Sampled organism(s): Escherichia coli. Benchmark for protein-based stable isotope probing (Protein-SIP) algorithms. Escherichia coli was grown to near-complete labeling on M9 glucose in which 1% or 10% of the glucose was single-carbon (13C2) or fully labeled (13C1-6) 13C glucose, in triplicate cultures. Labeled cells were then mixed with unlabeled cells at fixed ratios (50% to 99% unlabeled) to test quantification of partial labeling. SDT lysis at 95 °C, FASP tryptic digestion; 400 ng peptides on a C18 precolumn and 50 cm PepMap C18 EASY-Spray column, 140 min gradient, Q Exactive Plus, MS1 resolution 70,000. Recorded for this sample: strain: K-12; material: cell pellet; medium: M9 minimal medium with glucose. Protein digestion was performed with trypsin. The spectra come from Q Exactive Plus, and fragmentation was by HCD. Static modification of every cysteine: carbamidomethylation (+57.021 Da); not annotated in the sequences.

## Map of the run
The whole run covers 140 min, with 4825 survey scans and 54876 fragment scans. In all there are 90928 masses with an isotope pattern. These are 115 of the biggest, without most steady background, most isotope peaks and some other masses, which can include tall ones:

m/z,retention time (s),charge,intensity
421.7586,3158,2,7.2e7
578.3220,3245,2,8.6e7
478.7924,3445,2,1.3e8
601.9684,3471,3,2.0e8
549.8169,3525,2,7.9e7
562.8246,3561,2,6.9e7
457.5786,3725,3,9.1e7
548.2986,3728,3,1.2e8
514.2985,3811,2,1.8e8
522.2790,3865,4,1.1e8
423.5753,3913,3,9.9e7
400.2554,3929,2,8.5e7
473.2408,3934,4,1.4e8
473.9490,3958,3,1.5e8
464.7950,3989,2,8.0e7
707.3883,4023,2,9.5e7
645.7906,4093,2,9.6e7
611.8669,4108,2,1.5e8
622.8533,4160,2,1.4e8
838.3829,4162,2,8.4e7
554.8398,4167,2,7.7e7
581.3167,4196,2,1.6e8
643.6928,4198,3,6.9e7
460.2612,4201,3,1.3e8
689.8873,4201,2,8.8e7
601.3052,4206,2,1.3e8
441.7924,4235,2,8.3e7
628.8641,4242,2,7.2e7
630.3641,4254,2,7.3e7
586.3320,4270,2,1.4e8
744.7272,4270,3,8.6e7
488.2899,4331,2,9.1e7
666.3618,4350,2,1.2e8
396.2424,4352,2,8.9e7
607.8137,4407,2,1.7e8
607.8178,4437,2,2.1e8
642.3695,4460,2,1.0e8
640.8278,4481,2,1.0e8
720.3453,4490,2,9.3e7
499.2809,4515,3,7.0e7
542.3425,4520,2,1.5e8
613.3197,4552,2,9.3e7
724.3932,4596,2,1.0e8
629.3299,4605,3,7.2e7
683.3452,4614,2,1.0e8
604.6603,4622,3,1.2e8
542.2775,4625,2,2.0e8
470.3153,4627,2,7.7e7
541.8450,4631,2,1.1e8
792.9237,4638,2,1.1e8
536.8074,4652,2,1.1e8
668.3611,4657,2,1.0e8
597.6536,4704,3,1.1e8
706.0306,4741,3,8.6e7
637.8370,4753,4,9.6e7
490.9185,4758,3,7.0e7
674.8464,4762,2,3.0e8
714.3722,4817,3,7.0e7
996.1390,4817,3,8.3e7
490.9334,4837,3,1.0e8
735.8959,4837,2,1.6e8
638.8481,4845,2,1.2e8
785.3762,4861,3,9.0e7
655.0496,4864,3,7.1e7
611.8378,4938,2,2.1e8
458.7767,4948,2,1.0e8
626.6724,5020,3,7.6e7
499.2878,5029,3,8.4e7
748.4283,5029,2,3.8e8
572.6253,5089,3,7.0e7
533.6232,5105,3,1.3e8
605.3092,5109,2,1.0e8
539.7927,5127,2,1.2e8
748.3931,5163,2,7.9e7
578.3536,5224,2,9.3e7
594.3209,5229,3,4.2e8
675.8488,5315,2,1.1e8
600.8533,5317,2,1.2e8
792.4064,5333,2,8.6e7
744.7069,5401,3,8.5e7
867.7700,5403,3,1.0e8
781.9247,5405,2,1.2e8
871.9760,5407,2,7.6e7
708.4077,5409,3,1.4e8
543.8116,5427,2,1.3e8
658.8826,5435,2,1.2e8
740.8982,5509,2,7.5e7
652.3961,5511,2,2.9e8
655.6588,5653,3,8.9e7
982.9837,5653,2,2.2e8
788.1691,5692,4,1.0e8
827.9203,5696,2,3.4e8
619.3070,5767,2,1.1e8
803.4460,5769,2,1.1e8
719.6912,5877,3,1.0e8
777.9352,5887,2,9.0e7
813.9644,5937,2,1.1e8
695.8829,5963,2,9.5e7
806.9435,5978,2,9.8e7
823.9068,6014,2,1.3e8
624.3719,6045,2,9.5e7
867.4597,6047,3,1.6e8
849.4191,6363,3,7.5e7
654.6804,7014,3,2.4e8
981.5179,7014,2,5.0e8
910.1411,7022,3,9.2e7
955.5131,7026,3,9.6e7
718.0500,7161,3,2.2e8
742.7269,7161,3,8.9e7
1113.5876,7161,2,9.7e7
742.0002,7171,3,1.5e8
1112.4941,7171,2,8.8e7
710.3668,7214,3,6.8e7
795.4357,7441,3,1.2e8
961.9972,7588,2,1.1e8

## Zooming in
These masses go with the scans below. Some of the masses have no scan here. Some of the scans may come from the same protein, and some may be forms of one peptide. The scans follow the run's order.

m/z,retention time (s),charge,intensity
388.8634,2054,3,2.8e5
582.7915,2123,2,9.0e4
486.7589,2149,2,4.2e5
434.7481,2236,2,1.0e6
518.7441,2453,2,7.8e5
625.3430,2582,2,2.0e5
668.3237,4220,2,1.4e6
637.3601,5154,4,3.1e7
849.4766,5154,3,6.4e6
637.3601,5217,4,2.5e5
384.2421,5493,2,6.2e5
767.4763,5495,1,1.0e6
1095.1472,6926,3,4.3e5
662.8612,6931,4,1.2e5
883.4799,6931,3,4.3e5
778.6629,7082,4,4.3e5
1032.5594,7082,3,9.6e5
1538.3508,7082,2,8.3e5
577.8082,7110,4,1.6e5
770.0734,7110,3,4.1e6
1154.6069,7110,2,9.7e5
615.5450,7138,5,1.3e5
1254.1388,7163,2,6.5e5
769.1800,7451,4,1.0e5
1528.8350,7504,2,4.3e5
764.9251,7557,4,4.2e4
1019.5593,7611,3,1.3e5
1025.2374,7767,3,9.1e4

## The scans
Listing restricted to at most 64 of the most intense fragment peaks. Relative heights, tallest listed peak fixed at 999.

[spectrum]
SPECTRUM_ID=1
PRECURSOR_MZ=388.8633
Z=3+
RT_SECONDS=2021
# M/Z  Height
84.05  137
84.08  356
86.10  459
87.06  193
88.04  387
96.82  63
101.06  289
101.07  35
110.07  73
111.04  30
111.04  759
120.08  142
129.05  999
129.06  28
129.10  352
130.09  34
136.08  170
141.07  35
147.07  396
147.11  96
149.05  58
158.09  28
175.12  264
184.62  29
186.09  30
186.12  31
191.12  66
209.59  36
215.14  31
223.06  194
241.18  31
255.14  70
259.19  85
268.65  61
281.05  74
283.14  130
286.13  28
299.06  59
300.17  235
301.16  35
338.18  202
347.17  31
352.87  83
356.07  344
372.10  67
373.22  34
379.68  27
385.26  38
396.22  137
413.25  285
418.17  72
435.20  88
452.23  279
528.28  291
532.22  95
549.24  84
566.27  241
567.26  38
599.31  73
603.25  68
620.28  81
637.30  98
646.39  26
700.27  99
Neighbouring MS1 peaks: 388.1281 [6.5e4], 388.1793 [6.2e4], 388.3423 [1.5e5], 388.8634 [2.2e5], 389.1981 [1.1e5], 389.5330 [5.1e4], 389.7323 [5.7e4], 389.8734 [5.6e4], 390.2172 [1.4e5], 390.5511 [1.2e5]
Peak assignments:
  84.08 K-NH3 immonium
  86.10 L/I immonium
  87.06 N immonium
  88.04 D immonium
  136.08 Y immonium
  158.09 y1-NH3
  175.12 y1
  186.12 b2
  283.14 b3-NH3
  300.17 b3
  338.18 y2
  385.26 a4
  396.22 b4-NH3
  413.25 b4
  435.20 y3-NH3
  452.23 y3
  528.28 b5
  549.24 y4-NH3
  566.27 y4
  599.31 b6
  620.28 y5-NH3
  637.30 y5
Call: KGNLDANNYR
Conf.: 99%
Source protein: 5-methyltetrahydropteroyltriglutamate--homocysteine methyltransferase (metE, P25665)

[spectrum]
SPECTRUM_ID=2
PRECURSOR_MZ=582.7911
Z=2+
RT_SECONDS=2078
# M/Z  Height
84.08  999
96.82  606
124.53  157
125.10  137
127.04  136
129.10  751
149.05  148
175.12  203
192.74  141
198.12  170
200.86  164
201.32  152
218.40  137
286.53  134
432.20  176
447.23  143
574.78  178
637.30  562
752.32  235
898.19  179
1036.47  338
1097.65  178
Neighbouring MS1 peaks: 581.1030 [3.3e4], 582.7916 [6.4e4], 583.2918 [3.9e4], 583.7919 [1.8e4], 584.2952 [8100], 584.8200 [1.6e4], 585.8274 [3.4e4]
Peak assignments:
  84.08 K-NH3 immonium
  175.12 y1
  637.30 y5
  752.32 y6
  1036.47 y9
Call: KGNLDANNYR
Conf.: 90%
Source protein: 5-methyltetrahydropteroyltriglutamate--homocysteine methyltransferase (metE, P25665)

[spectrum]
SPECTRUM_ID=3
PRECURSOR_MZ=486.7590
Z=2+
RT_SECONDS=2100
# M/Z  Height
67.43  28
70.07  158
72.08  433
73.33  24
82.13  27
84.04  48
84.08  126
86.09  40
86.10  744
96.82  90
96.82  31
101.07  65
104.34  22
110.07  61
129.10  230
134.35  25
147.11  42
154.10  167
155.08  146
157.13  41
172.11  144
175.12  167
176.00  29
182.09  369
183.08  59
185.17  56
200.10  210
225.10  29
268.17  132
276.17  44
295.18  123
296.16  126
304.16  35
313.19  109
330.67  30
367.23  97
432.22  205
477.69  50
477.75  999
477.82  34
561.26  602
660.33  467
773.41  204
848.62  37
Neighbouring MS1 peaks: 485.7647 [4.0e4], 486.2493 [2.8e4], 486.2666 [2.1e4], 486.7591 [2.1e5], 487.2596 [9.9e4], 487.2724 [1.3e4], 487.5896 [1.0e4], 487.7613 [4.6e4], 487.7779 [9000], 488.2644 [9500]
Peak assignments:
  72.08 V immonium
  84.04 E-H2O immonium
  86.10 L/I immonium
  101.07 a1
  172.11 a2
  175.12 y1
  182.09 b2-H2O
  183.08 b2-NH3
  200.10 b2
  295.18 b3-H2O
  296.16 b3-NH3
  304.16 y2
  313.19 b3
  330.67 y5++
  432.22 y3
  477.75 prec-H2O++
  561.26 y4
  660.33 y5
  773.41 y6
Call: QAIVEQER
Conf.: 99%
Source protein: 5-methyltetrahydropteroyltriglutamate--homocysteine methyltransferase (metE, P25665)

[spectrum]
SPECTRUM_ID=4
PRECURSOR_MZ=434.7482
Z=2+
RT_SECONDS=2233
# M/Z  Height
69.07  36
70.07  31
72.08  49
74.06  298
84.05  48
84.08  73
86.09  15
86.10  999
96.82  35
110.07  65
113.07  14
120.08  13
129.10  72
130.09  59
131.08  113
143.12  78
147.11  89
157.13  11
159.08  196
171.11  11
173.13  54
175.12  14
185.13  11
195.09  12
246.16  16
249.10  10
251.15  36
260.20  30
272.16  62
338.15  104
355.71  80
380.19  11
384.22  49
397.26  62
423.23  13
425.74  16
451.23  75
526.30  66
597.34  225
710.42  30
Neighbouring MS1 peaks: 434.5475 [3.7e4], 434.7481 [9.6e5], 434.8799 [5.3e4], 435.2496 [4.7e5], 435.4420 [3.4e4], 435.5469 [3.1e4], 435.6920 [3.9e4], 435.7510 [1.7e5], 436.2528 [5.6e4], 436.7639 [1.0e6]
Peak assignments:
  74.06 a1
  84.05 E-H2O immonium
  84.08 K-NH3 immonium
  86.10 L/I immonium
  110.07 H immonium
  129.10 y1-H2O
  130.09 y1-NH3
  131.08 a2
  143.12 internal-GI-CO
  147.11 y1
  157.13 internal-IA-CO
  159.08 b2
  171.11 internal-GI
  185.13 internal-IA
  251.15 internal-HI
  260.20 y2
  272.16 b3
  338.15 internal-AEH
  355.71 y6++
  380.19 internal-EHI
  384.22 y7++
  397.26 y3
  425.74 prec-H2O++
  451.23 internal-IAEH
  526.30 y4
  597.34 y5
  710.42 y6
Call: TGIAEHIK
Conf.: 99%
Source protein: 5-methyltetrahydropteroyltriglutamate--homocysteine methyltransferase (metE, P25665)

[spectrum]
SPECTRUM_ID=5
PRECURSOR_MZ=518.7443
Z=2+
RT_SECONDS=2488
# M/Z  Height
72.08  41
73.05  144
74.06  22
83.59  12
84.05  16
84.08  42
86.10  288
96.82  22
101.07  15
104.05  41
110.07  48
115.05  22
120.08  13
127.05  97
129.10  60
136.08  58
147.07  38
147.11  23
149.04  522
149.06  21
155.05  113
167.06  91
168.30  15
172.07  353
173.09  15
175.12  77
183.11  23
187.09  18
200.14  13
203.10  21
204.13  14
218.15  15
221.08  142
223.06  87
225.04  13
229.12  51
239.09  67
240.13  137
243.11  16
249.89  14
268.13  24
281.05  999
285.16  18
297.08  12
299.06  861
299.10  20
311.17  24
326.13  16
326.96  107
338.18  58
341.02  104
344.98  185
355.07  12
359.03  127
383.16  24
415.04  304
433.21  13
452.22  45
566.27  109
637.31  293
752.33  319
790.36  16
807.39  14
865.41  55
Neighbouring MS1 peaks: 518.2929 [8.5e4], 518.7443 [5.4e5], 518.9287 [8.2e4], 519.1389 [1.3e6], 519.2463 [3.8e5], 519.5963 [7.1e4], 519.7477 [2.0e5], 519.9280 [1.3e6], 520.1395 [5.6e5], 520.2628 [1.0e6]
Compared with scan 2, this peptide measures about 128.09 Da lighter. Shared peaks include scan 2's y1, y5 and y6.
Peak assignments:
  86.10 L/I immonium
  136.08 Y immonium
  155.05 b2-NH3
  172.07 b2
  175.12 y1
  268.13 b3-NH3
  285.16 b3
  338.18 y2
  383.16 b4-NH3
  433.21 y7++
  452.22 y3
  566.27 y4
  637.31 y5
  752.33 y6
  865.41 y7
Call: GNLDANNYR
Conf.: 99%
Source protein: 5-methyltetrahydropteroyltriglutamate--homocysteine methyltransferase (metE, P25665)

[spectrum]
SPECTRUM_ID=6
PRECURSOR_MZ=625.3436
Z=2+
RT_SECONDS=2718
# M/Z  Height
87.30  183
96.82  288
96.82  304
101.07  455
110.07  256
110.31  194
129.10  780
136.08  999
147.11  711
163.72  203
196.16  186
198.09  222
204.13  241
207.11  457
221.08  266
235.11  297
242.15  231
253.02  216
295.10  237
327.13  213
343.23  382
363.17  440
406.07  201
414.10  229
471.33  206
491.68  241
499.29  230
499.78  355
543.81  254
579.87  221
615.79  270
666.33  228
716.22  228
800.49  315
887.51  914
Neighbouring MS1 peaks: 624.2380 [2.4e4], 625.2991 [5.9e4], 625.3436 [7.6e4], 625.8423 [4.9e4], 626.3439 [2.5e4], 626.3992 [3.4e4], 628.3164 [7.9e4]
Peak assignments:
  101.07 Q immonium
  129.10 y1-H2O
  136.08 Y immonium
  147.11 y1
  207.11 a2
  235.11 b2
  343.23 y3
  363.17 b3
  471.33 y4
  499.29 y9-H2O++
  499.78 y9-NH3++
  543.81 y10++
  800.49 y7
  887.51 y8
Call: YAQSLTDKPVK
Conf.: 99%
Source protein: 5-methyltetrahydropteroyltriglutamate--homocysteine methyltransferase (metE, P25665)

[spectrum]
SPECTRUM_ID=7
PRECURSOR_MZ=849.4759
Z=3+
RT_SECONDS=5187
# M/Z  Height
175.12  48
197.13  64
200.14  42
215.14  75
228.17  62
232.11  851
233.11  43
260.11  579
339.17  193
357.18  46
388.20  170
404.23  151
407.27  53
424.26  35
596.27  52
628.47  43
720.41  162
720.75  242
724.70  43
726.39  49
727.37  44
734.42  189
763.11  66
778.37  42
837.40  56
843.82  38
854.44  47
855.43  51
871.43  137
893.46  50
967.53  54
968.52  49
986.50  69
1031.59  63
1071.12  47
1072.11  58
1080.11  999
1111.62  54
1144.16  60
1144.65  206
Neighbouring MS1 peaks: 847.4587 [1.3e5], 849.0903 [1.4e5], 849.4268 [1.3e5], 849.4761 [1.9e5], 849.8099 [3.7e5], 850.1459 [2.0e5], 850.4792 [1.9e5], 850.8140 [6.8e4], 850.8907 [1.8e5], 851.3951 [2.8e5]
Peak assignments:
  197.13 internal-IT-H2O
  200.14 y2-H2O
  215.14 internal-IT
  228.17 internal-VK
  232.11 a2
  260.11 b2
  388.20 b3
  404.23 y3
  407.27 internal-PPIV
  720.41 y20+++
  720.75 y20+++ iso1
  734.42 y13++
  763.11 y21+++
  1031.59 y19++
  1072.11 b20++
  1080.11 y20++
  1111.62 y10
  1144.16 y21++
Call: CVKPPIVIGDISRPAPITVEWAK
Conf.: 90%
Source protein: 5-methyltetrahydropteroyltriglutamate--homocysteine methyltransferase (metE, P25665)

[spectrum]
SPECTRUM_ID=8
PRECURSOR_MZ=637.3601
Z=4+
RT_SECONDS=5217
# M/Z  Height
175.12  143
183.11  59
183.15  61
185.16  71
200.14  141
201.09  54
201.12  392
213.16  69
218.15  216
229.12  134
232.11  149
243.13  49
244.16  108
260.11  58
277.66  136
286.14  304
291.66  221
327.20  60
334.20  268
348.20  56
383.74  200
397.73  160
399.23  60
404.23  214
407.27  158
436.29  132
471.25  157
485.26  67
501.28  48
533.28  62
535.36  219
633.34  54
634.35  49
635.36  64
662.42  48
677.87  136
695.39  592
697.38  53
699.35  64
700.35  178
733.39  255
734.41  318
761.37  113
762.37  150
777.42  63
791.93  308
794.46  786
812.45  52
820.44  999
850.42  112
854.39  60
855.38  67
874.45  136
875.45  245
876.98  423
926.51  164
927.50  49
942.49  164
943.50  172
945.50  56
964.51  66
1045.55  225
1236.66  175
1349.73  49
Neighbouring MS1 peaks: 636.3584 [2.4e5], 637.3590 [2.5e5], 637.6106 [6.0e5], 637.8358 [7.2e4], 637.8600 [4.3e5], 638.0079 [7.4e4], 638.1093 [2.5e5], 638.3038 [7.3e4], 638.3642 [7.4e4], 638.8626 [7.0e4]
Same neutral mass as scan 7, at another charge. Recurring here: that scan's b2, y3 and y13++.
Peak assignments:
  185.16 internal-IV-CO
  200.14 y2-H2O
  201.12 y2-NH3
  213.16 internal-IV
  218.15 y2
  229.12 internal-DI
  232.11 a2
  243.13 b4++
  260.11 b2
  286.14 internal-IGD
  291.66 b5++
  348.20 b6++
  397.73 b7++
  399.23 internal-IGDI
  404.23 y3
  407.27 internal-PPIV
  436.29 internal-KPPI
  485.26 b4
  533.28 y4
  677.87 y12++
  695.39 b6
  733.39 y6
  734.41 y13++
  777.42 b7-NH3
  791.93 y14++
  794.46 b7
  820.44 y15++
  876.98 y16++
  926.51 y17++
Call: CVKPPIVIGDISRPAPITVEWAK
Conf.: 99%
Source protein: 5-methyltetrahydropteroyltriglutamate--homocysteine methyltransferase (metE, P25665)

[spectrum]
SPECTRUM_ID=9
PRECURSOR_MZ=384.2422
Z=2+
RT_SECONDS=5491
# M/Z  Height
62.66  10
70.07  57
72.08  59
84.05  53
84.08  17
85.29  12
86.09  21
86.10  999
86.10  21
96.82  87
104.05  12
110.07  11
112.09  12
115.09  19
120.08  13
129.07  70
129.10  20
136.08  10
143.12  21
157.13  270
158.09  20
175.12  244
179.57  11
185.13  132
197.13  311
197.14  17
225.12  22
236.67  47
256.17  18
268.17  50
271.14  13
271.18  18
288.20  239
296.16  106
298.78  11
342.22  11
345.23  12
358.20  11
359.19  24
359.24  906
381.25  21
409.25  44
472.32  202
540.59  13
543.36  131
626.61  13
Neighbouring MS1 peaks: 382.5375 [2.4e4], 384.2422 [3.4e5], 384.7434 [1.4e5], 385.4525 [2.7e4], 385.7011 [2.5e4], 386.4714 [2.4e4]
Peak assignments:
  84.05 a1
  86.10 L/I immonium
  112.09 R-NH3 immonium
  157.13 internal-IA-CO
  158.09 y1-NH3
  175.12 y1
  185.13 internal-IA
  197.13 a2
  225.12 b2
  236.67 y4++
  256.17 internal-ALA
  268.17 a3
  271.18 y2-NH3
  288.20 y2
  296.16 b3
  342.22 y3-NH3
  359.24 y3
  381.25 a4
  409.25 b4
  472.32 y4
  543.36 y5
Call: [-17.0265]-QIALALR
Conf.: 95%
Source protein: 5-methyltetrahydropteroyltriglutamate--homocysteine methyltransferase (metE, P25665)

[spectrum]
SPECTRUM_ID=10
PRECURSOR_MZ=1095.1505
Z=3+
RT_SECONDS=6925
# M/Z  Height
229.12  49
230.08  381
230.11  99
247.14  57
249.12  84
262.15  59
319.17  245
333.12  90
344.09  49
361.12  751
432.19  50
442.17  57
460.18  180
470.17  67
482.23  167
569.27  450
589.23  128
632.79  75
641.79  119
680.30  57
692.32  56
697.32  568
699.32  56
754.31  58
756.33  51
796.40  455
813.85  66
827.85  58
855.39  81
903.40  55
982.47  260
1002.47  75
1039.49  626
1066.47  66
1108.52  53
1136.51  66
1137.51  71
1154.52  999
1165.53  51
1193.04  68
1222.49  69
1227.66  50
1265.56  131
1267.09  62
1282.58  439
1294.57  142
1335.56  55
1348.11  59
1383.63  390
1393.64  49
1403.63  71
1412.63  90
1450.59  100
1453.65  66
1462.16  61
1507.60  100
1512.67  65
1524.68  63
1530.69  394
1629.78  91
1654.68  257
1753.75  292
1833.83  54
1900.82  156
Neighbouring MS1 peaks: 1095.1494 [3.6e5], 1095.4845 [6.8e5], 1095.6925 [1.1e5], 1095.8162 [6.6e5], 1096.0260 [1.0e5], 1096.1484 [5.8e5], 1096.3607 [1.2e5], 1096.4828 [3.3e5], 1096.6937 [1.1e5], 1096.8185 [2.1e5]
Peak assignments:
  229.12 internal-VE
  230.08 b2
  230.11 internal-TQ
  247.14 internal-FV
  249.12 internal-FT
  262.15 y2
  319.17 y3
  333.12 a3
  344.09 b3-NH3
  361.12 b3
  432.19 a4
  442.17 b4-H2O
  460.18 b4
  482.23 y4
  569.27 y5
  589.23 b5
  632.79 y11-H2O++
  641.79 y11++
  680.30 y6-NH3
  692.32 y12++
  697.32 y6
  754.31 b13++
  796.40 y7
  827.85 b14++
  982.47 y8
  1039.49 y9
  1136.51 y10-H2O
  1137.51 y10-H2O iso1
  1154.52 y10
  1193.04 y21++
  1222.49 b10
  1265.56 y11-NH3
  1282.58 y11
  1335.56 b11
  1348.11 y23++
  1383.63 y12
  1403.63 y24-H2O++
  1412.63 y24++
  1450.59 b12
  1453.65 y25-NH3++
  1462.16 y25++
  1507.60 b13
  1512.67 y13-H2O
  1530.69 y13
  1629.78 y14
  1654.68 b14
  1753.75 b15
  1900.82 b16
Call: NDMVEYFGEHLDGFVFTQN[+0.9840]GWVQSYGSR
Conf.: 99%
Source protein: 5-methyltetrahydropteroyltriglutamate--homocysteine methyltransferase (metE, P25665)

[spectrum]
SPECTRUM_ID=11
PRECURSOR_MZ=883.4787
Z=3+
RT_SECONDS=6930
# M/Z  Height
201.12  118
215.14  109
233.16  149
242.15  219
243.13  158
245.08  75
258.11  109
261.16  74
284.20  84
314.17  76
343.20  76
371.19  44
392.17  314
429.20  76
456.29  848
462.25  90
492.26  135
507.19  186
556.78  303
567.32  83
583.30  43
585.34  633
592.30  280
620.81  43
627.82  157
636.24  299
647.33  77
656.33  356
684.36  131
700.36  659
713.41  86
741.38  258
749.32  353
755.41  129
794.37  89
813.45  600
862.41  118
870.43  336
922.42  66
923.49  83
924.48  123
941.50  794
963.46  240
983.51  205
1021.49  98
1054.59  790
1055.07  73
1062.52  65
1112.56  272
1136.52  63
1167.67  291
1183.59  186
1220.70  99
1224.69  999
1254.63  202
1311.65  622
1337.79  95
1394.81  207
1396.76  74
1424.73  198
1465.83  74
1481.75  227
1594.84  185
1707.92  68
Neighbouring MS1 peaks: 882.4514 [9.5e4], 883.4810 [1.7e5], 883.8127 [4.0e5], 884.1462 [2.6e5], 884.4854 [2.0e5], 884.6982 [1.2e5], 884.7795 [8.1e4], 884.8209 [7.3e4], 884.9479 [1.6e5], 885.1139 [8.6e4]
Peak assignments:
  215.14 internal-LE-CO
  242.15 internal-IQ
  243.13 internal-LE
  245.08 internal-DE
  284.20 internal-IGI
  314.17 internal-LEA
  429.20 internal-ADLE
  456.29 y4
  462.25 y8-H2O++
  492.26 b9++
  556.78 b10++
  567.32 y5-H2O
  583.30 b11-H2O++
  585.34 y5
  592.30 b11++
  627.82 b12++
  647.33 b13-H2O++
  656.33 b13++
  684.36 b6
  700.36 y6
  741.38 b15++
  755.41 b7
  813.45 y7
  870.43 b8
  923.49 y8-H2O
  924.48 y8-NH3
  941.50 y8
  983.51 b9
  1054.59 y9
  1112.56 b10
  1167.67 y10
  1183.59 b11
  1224.69 y11
  1254.63 b12
  1311.65 b13
  1337.79 y12
  1394.81 y13
  1424.73 b14
  1465.83 y14
  1481.75 b15
  1594.84 b16
  1707.92 b17
Call: ALRDEVADLEAAGIGIIQIDEPALR
Conf.: 99%
Source protein: 5-methyltetrahydropteroyltriglutamate--homocysteine methyltransferase (metE, P25665)

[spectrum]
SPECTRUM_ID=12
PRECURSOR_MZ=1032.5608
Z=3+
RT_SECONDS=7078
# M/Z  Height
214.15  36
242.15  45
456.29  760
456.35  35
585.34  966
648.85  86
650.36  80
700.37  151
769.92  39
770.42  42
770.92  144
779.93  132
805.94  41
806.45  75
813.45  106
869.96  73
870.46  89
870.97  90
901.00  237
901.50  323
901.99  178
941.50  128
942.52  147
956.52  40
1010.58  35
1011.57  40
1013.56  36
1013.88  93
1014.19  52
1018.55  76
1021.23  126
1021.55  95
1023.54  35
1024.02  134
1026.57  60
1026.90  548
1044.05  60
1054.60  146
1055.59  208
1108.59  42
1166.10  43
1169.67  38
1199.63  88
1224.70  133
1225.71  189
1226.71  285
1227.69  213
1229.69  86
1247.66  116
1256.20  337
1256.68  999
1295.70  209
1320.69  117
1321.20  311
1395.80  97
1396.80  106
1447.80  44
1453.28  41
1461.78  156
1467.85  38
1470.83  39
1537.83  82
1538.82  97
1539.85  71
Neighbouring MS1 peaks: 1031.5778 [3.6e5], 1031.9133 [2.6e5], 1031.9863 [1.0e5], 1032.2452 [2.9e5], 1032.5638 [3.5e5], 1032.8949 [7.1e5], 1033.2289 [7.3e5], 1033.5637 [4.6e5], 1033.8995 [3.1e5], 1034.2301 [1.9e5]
Peak assignments: -
Call: unassigned

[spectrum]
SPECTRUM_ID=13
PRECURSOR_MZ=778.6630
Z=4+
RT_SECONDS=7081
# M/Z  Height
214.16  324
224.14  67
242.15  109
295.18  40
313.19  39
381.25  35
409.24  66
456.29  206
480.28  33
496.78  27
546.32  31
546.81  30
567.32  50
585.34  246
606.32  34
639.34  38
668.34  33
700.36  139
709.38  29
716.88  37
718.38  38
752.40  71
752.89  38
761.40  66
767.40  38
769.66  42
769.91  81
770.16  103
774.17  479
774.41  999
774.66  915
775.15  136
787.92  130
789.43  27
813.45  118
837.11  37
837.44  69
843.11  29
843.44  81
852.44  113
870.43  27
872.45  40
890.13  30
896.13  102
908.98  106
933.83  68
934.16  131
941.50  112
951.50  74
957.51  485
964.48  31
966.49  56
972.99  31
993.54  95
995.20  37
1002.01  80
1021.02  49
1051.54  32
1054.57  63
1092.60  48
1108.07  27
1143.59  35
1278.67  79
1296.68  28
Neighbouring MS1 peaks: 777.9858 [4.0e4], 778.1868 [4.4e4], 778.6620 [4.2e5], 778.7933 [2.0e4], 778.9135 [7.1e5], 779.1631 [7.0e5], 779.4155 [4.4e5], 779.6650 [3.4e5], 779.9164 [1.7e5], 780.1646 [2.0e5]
Peak assignments: -
Call: unassigned

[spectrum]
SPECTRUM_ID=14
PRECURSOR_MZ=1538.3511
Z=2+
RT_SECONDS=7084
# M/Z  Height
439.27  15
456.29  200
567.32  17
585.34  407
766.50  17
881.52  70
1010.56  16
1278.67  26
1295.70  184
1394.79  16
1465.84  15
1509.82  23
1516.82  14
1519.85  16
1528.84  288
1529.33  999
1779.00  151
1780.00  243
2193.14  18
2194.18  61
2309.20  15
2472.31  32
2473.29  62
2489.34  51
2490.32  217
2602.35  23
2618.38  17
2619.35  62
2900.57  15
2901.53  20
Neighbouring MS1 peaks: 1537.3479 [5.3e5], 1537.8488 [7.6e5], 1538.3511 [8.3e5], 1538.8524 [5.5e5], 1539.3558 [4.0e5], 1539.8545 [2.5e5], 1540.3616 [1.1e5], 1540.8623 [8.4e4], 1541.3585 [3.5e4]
Peak assignments:
  439.27 y4-NH3
  456.29 y4
  567.32 y5-H2O
  585.34 y5
  766.50 b7
  881.52 b8
  1010.56 b9
  1278.67 b12-NH3
  1295.70 b12
  1394.79 y13
  1465.84 y14
  1519.85 y15-NH3
  1528.84 prec-NH3++
  1529.33 prec-NH3++ iso1
  1779.00 y17
  1780.00 y17 iso1
  2489.34 b24
  2490.32 b24 iso1
  2618.38 b25
Call: QIALALRDEVADLEAAGIGIIQIDEPALR at M+2
Conf.: 90%
Source protein: 5-methyltetrahydropteroyltriglutamate--homocysteine methyltransferase (metE, P25665)

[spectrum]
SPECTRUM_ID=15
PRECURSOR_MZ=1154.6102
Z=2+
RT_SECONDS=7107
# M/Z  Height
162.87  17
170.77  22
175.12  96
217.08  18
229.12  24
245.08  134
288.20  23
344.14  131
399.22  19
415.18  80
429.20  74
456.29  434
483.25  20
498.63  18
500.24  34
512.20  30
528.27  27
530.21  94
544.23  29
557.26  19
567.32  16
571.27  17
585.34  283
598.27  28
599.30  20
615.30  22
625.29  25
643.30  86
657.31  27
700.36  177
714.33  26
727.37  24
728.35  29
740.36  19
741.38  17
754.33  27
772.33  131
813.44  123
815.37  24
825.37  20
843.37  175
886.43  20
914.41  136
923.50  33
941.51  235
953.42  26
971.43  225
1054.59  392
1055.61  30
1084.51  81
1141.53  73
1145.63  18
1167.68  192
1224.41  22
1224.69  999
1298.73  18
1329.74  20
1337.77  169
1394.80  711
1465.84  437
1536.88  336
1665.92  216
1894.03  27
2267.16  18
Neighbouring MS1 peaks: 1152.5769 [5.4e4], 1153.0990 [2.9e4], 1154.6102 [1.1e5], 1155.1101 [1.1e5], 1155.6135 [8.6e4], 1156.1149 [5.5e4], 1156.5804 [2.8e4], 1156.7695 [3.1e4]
Relative to scan 11, this peptide measures about 340.21 Da lighter. The peaks in common include scan 11's y7, y8, y9, y10, y11, y12, y13 and y14. Shifted by that mass: that scan's b8 to 530.21 (b5 here), b9 to 643.30 (b6 here), b10 to 772.33 (b7 here), b11 to 843.37 (b8 here), b12 to 914.41 (b9 here).
Peak assignments:
  175.12 y1
  217.08 a2
  229.12 internal-EV
  245.08 b2
  288.20 y2
  344.14 b3
  399.22 internal-VADL
  415.18 b4
  429.20 internal-ADLE
  456.29 y4
  512.20 b5-H2O
  530.21 b5
  567.32 y5-H2O
  585.34 y5
  615.30 a6
  625.29 b6-H2O
  643.30 b6
  700.36 y6
  754.33 b7-H2O
  772.33 b7
  813.44 y7
  825.37 b8-H2O
  843.37 b8
  914.41 b9
  923.50 y8-H2O
  941.51 y8
  953.42 b10-H2O
  971.43 b10
  1054.59 y9
  1084.51 b11
  1141.53 b12
  1167.68 y10
  1224.69 y11
  1337.77 y12
  1394.80 y13
  1465.84 y14
  1536.88 y15
  1665.92 y16
  1894.03 y18
Call: DEVADLEAAGIGIIQIDEPALR
Conf.: 99%
Source protein: 5-methyltetrahydropteroyltriglutamate--homocysteine methyltransferase (metE, P25665)

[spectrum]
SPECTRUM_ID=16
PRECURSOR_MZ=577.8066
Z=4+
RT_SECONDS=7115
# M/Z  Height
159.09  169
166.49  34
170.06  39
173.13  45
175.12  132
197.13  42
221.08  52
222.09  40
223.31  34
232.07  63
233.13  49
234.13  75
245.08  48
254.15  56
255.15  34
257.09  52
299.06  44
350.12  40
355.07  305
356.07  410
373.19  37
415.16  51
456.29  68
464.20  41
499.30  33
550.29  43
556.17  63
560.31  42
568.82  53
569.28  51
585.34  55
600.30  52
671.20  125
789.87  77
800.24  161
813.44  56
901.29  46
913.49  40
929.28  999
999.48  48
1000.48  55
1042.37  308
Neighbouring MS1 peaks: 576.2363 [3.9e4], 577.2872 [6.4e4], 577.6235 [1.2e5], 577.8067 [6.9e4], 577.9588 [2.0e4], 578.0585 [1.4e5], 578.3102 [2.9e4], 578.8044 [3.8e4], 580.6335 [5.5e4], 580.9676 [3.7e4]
The same neutral mass as scan 15, at another charge and at about the same time. Shared peaks include scan 15's b2, y1, y4, y5 and y7.
Peak assignments:
  175.12 y1
  245.08 b2
  456.29 y4
  585.34 y5
  813.44 y7
Call: DEVADLEAAGIGIIQIDEPALR
Conf.: 60%
Source protein: 5-methyltetrahydropteroyltriglutamate--homocysteine methyltransferase (metE, P25665), if the peptide is right

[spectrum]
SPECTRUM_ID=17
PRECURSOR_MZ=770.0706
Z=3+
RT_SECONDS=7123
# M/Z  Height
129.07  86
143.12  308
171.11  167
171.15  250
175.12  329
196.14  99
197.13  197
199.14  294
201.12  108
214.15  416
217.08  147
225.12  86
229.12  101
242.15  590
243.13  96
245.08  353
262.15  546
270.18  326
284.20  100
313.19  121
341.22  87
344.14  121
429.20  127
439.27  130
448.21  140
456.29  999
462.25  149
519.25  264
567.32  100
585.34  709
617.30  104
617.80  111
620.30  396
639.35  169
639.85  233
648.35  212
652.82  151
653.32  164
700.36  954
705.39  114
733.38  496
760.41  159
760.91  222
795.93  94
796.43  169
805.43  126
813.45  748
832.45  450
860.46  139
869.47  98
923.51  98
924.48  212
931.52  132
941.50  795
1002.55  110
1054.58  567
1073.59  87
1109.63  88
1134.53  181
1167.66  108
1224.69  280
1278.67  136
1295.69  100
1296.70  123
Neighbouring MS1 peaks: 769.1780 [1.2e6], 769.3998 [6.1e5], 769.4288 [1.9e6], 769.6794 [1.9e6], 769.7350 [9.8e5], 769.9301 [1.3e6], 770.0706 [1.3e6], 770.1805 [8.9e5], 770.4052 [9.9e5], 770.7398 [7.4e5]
The same neutral mass as scan 15, at another charge and at about the same time. The peaks in common include that scan's y4, y5, y6, y7, y8, y9, y10 and y11.
Peak assignments:
  129.07 internal-AG
  143.12 internal-VA-CO
  171.11 internal-VA
  175.12 y1
  201.12 internal-EV-CO
  214.15 internal-IQ-CO
  217.08 a2
  225.12 internal-LE-H2O
  229.12 internal-EV
  242.15 internal-IQ
  243.13 internal-LE
  245.08 b2
  284.20 internal-IGI
  313.19 internal-AAGI
  341.22 internal-GIGI
  344.14 b3
  429.20 internal-ADLE
  439.27 y4-NH3
  456.29 y4
  462.25 y8-H2O++
  567.32 y5-H2O
  585.34 y5
  700.36 y6
  813.45 y7
  924.48 y8-NH3
  941.50 y8
  1054.58 y9
  1167.66 y10
  1224.69 y11
Call: DEVADLEAAGIGIIQIDEPALR
Conf.: 99%
Source protein: 5-methyltetrahydropteroyltriglutamate--homocysteine methyltransferase (metE, P25665)

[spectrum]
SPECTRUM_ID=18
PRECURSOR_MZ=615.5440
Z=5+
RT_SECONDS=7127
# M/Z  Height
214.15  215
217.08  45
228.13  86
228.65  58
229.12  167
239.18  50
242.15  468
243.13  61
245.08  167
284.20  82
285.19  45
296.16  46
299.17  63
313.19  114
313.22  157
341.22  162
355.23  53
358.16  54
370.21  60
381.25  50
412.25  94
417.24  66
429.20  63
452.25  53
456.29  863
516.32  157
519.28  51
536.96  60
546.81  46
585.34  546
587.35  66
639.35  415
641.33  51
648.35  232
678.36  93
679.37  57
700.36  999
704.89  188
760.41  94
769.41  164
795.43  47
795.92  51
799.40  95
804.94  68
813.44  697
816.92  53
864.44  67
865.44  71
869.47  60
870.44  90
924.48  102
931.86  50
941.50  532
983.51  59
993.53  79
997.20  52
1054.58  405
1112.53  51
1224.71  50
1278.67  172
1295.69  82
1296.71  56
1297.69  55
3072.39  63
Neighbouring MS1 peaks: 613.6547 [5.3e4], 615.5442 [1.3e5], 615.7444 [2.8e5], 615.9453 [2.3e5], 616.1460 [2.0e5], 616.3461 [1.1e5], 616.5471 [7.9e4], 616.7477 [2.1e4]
Against scan 11, the neutral mass is about 425.27 Da heavier. Shared peaks include scan 11's y4, y5, y6, y7, y8, y9 and y11. Moved by the same mass, divided by the ion's charge: that scan's b8 to 1295.69 (b12 here), b9++ to 704.89 (b13++ here), b10++ to 769.41 (b14++ here), b11++ to 804.94 (b15++ here).
Peak assignments:
  214.15 a2
  217.08 internal-DE-CO
  228.13 internal-GIG
  228.65 y4++
  229.12 internal-EV
  242.15 b2
  243.13 internal-LE
  245.08 internal-DE
  284.20 internal-IGI
  285.19 a3
  296.16 b3-NH3
  299.17 internal-AGIG
  313.19 b3
  341.22 internal-GIGI
  355.23 internal-IIQ
  358.16 internal-DLE
  412.25 internal-GIIQ
  429.20 internal-ADLE
  456.29 y4
  519.28 y9-NH3++
  546.81 b10-NH3++
  585.34 y5
  639.35 b12-H2O++
  648.35 b12++
  700.36 y6
  704.89 b13++
  760.41 b14-H2O++
  769.41 b14++
  795.43 y7-H2O
  795.92 b15-H2O++
  804.94 b15++
  813.44 y7
  924.48 y8-NH3
  941.50 y8
  993.53 b9-NH3
  1054.58 y9
  1224.71 y11
  1278.67 b12-NH3
  1295.69 b12
Call: QIALALRDEVADLEAAGIGIIQIDEPALR
Conf.: 90%
Source protein: 5-methyltetrahydropteroyltriglutamate--homocysteine methyltransferase (metE, P25665)

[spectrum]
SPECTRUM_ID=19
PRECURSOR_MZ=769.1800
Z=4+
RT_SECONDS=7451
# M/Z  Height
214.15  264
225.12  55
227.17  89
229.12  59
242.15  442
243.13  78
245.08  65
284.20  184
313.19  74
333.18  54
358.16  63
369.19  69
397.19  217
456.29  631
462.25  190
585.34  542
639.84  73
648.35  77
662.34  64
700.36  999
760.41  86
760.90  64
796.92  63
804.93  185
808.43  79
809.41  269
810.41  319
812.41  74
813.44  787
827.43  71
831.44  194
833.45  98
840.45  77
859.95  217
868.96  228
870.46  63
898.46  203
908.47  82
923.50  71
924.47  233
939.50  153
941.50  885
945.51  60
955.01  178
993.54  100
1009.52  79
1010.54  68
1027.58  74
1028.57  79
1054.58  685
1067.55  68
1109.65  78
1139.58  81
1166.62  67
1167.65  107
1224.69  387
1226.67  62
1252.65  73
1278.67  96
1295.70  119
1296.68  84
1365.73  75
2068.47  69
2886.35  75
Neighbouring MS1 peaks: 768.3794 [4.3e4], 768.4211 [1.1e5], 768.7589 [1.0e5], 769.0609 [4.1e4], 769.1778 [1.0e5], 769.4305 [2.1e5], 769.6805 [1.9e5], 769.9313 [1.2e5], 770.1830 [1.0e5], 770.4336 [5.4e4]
The same neutral mass as scan 18, at another charge, but 5 min later. Shared peaks include scan 18's b15++, y4, y5, y6, y7, y8, y9 and y11.
Peak assignments:
  214.15 a2
  225.12 b2-NH3
  227.17 internal-II
  229.12 internal-EV
  242.15 b2
  243.13 internal-LE
  245.08 internal-DE
  284.20 internal-IGI
  313.19 b3
  358.16 internal-DLE
  456.29 y4
  462.25 y8-H2O++
  585.34 y5
  639.84 b12-NH3++
  648.35 b12++
  700.36 y6
  760.41 b14-H2O++
  760.90 b14-NH3++
  804.93 b15++
  813.44 y7
  831.44 b16-H2O++
  833.45 y16++
  840.45 b16++
  859.95 b17-H2O++
  868.96 b17++
  923.50 y8-H2O
  924.47 y8-NH3
  941.50 y8
  945.51 b19-NH3++
  993.54 b9-NH3
  1010.54 b20++
  1054.58 y9
  1109.65 b10
  1224.69 y11
  1278.67 b12-NH3
  1295.70 b12
Call: QIALALRDEVADLEAAGIGIIQIDEPALR
Conf.: 99%
Source protein: 5-methyltetrahydropteroyltriglutamate--homocysteine methyltransferase (metE, P25665)

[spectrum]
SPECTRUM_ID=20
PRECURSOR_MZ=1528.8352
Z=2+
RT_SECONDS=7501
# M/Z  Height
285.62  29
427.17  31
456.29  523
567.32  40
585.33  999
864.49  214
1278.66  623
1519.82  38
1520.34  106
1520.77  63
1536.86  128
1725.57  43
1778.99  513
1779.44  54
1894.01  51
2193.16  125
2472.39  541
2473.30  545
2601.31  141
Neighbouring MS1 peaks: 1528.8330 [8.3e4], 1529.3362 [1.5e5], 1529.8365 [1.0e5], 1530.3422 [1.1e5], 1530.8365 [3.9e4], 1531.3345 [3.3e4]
Against scan 18, this peptide measures about 17.03 Da lighter. The peaks in common include scan 18's y4 and y5. Moved by the same mass: that scan's b12 to 1278.66.
Peak assignments:
  456.29 y4
  567.32 y5-H2O
  585.33 y5
  864.49 b8
  1278.66 b12
  1519.82 prec-H2O++
  1520.77 b14
  1536.86 y15
  1778.99 y17
  1894.01 y18
  2193.16 y21
Call: [-17.0265]-QIALALRDEVADLEAAGIGIIQIDEPALR
Conf.: 60%
Source protein: 5-methyltetrahydropteroyltriglutamate--homocysteine methyltransferase (metE, P25665), if the peptide is right

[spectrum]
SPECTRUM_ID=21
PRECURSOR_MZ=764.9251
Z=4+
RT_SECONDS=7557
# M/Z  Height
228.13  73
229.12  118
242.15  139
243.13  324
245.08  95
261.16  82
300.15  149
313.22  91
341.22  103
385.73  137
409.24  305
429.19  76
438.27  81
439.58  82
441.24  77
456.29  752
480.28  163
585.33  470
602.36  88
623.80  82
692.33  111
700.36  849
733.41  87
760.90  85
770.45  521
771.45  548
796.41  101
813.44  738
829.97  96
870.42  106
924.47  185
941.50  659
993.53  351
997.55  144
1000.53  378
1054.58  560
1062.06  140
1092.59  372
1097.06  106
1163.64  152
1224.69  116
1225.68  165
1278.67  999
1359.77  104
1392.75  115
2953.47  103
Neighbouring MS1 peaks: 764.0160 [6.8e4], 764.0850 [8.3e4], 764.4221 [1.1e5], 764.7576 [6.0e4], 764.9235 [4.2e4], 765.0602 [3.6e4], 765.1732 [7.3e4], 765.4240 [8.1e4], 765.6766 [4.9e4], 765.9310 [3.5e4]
Relative to scan 18, this peptide measures about 17.01 Da lighter. The peaks in common include that scan's y4, y5, y6, y7, y8, y9 and y11. Moved by the same mass, divided by the ion's charge: that scan's b12 to 1278.67, b14++ to 760.90.
Peak assignments:
  228.13 internal-GIG
  229.12 internal-EV
  242.15 internal-IQ
  243.13 internal-LE
  245.08 internal-DE
  300.15 internal-EVA
  341.22 internal-GIGI
  409.24 b4
  456.29 y4
  480.28 b5
  585.33 y5
  700.36 y6
  760.90 b14++
  796.41 b15++
  813.44 y7
  924.47 y8-NH3
  941.50 y8
  993.53 b9
  1054.58 y9
  1092.59 b10
  1163.64 b11
  1224.69 y11
  1278.67 b12
Call: [-17.0265]-QIALALRDEVADLEAAGIGIIQIDEPALR
Conf.: 90%
Source protein: 5-methyltetrahydropteroyltriglutamate--homocysteine methyltransferase (metE, P25665)

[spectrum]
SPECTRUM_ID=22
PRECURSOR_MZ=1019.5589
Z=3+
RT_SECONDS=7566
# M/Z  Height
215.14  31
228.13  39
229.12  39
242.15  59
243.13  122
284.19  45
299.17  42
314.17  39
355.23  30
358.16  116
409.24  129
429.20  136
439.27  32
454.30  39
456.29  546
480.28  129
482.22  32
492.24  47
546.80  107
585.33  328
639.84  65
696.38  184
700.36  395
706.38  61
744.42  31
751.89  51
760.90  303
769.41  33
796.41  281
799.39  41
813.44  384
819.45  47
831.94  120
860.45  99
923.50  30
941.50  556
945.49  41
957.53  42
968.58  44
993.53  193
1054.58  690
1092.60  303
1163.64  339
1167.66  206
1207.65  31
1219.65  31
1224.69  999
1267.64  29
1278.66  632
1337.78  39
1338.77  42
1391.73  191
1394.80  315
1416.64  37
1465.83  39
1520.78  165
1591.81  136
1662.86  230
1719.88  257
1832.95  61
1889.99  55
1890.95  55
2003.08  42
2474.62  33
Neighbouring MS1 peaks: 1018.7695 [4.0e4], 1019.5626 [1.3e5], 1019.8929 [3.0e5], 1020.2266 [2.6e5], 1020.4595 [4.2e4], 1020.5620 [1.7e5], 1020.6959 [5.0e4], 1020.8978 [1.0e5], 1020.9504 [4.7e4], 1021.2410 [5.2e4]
The same neutral mass as scan 21, in a different charge state and at about the same time. The peaks in common include scan 21's b15++, y4, y5, y6, y7, y8, y9 and y11.
Peak assignments:
  215.14 internal-LE-CO
  228.13 internal-GIG
  229.12 internal-EV
  242.15 internal-IQ
  243.13 internal-LE
  284.19 internal-IGI
  299.17 internal-AGIG
  314.17 internal-LEA
  355.23 internal-IIQ
  358.16 internal-DLE
  409.24 b4
  429.20 internal-ADLE
  439.27 y4-NH3
  456.29 y4
  480.28 b5
  546.80 b10++
  585.33 y5
  639.84 b12++
  696.38 b13++
  700.36 y6
  751.89 b14-H2O++
  760.90 b14++
  796.41 b15++
  813.44 y7
  831.94 b16++
  860.45 b17++
  923.50 y8-H2O
  941.50 y8
  945.49 b19++
  993.53 b9
  1054.58 y9
  1092.60 b10
  1163.64 b11
  1167.66 y10
  1207.65 y11-NH3
  1224.69 y11
  1278.66 b12
  1337.78 y12
  1391.73 b13
  1394.80 y13
  1465.83 y14
  1520.78 b14
  1591.81 b15
  1662.86 b16
  1719.88 b17
  1832.95 b18
  1889.99 b19
  2003.08 b20
Call: [-17.0265]-QIALALRDEVADLEAAGIGIIQIDEPALR
Conf.: 99%
Source protein: 5-methyltetrahydropteroyltriglutamate--homocysteine methyltransferase (metE, P25665)

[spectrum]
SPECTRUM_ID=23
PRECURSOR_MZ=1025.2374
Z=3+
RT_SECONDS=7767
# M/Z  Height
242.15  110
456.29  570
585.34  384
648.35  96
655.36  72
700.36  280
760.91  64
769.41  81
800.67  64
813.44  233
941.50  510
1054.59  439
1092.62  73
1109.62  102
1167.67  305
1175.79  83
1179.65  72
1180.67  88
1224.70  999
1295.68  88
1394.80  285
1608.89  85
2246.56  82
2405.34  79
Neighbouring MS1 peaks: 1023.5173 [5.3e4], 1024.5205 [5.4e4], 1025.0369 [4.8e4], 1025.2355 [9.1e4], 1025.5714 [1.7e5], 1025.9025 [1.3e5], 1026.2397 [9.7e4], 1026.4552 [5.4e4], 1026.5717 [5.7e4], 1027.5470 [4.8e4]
Same neutral mass as scan 19, at another charge, but 5 min later. Recurring here: scan 19's b12++, y4, y5, y6, y7, y8, y9 and y11.
Peak assignments:
  242.15 b2
  456.29 y4
  585.34 y5
  648.35 b12++
  700.36 y6
  760.91 b14-NH3++
  769.41 b14++
  813.44 y7
  941.50 y8
  1054.59 y9
  1092.62 b10-NH3
  1109.62 b10
  1167.67 y10
  1180.67 b11
  1224.70 y11
  1295.68 b12
  1394.80 y13
Call: QIALALRDEVADLEAAGIGIIQIDEPALR
Conf.: 99%
Source protein: 5-methyltetrahydropteroyltriglutamate--homocysteine methyltransferase (metE, P25665)

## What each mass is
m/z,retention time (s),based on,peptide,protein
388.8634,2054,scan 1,KGNLDANNYR,metE
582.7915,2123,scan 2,KGNLDANNYR,metE
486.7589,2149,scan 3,QAIVEQER,metE
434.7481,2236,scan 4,TGIAEHIK,metE
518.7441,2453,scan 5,GNLDANNYR,metE
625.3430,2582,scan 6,YAQSLTDKPVK,metE
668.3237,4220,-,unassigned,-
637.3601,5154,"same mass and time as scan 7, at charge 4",CVKPPIVIGDISRPAPITVEWAK,metE
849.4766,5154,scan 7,CVKPPIVIGDISRPAPITVEWAK,metE
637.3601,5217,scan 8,CVKPPIVIGDISRPAPITVEWAK,metE
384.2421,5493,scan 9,[-17.0265]-QIALALR,metE
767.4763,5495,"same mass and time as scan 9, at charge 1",[-17.0265]-QIALALR,metE
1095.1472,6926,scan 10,NDMVEYFGEHLDGFVFTQN[+0.9840]GWVQSYGSR,metE
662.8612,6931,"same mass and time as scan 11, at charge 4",ALRDEVADLEAAGIGIIQIDEPALR,metE
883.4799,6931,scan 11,ALRDEVADLEAAGIGIIQIDEPALR,metE
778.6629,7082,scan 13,unassigned,-
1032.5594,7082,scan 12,unassigned,-
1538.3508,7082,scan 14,QIALALRDEVADLEAAGIGIIQIDEPALR at M+2,metE
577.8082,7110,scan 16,DEVADLEAAGIGIIQIDEPALR (uncertain),"metE, if the peptide is right"
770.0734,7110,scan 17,DEVADLEAAGIGIIQIDEPALR,metE
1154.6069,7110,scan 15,DEVADLEAAGIGIIQIDEPALR,metE
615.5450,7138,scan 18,QIALALRDEVADLEAAGIGIIQIDEPALR,metE
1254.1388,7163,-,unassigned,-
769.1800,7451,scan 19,QIALALRDEVADLEAAGIGIIQIDEPALR,metE
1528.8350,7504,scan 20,[-17.0265]-QIALALRDEVADLEAAGIGIIQIDEPALR (uncertain),"metE, if the peptide is right"
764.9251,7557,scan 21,[-17.0265]-QIALALRDEVADLEAAGIGIIQIDEPALR,metE
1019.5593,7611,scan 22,[-17.0265]-QIALALRDEVADLEAAGIGIIQIDEPALR,metE
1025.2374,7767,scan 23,QIALALRDEVADLEAAGIGIIQIDEPALR,metE

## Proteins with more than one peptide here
- Scans 1, 2, 3, 4, 5, 6, 7, 8, 9, 10, 11, 14, 15, 17, 18, 19, 21, 22 and 23: 11 peptides of 5-methyltetrahydropteroyltriglutamate--homocysteine methyltransferase (metE, P25665). These scans cover residues 449-474, 488-549 and 576-604 of its 753 residues. Scans 16 and 20 may belong here too.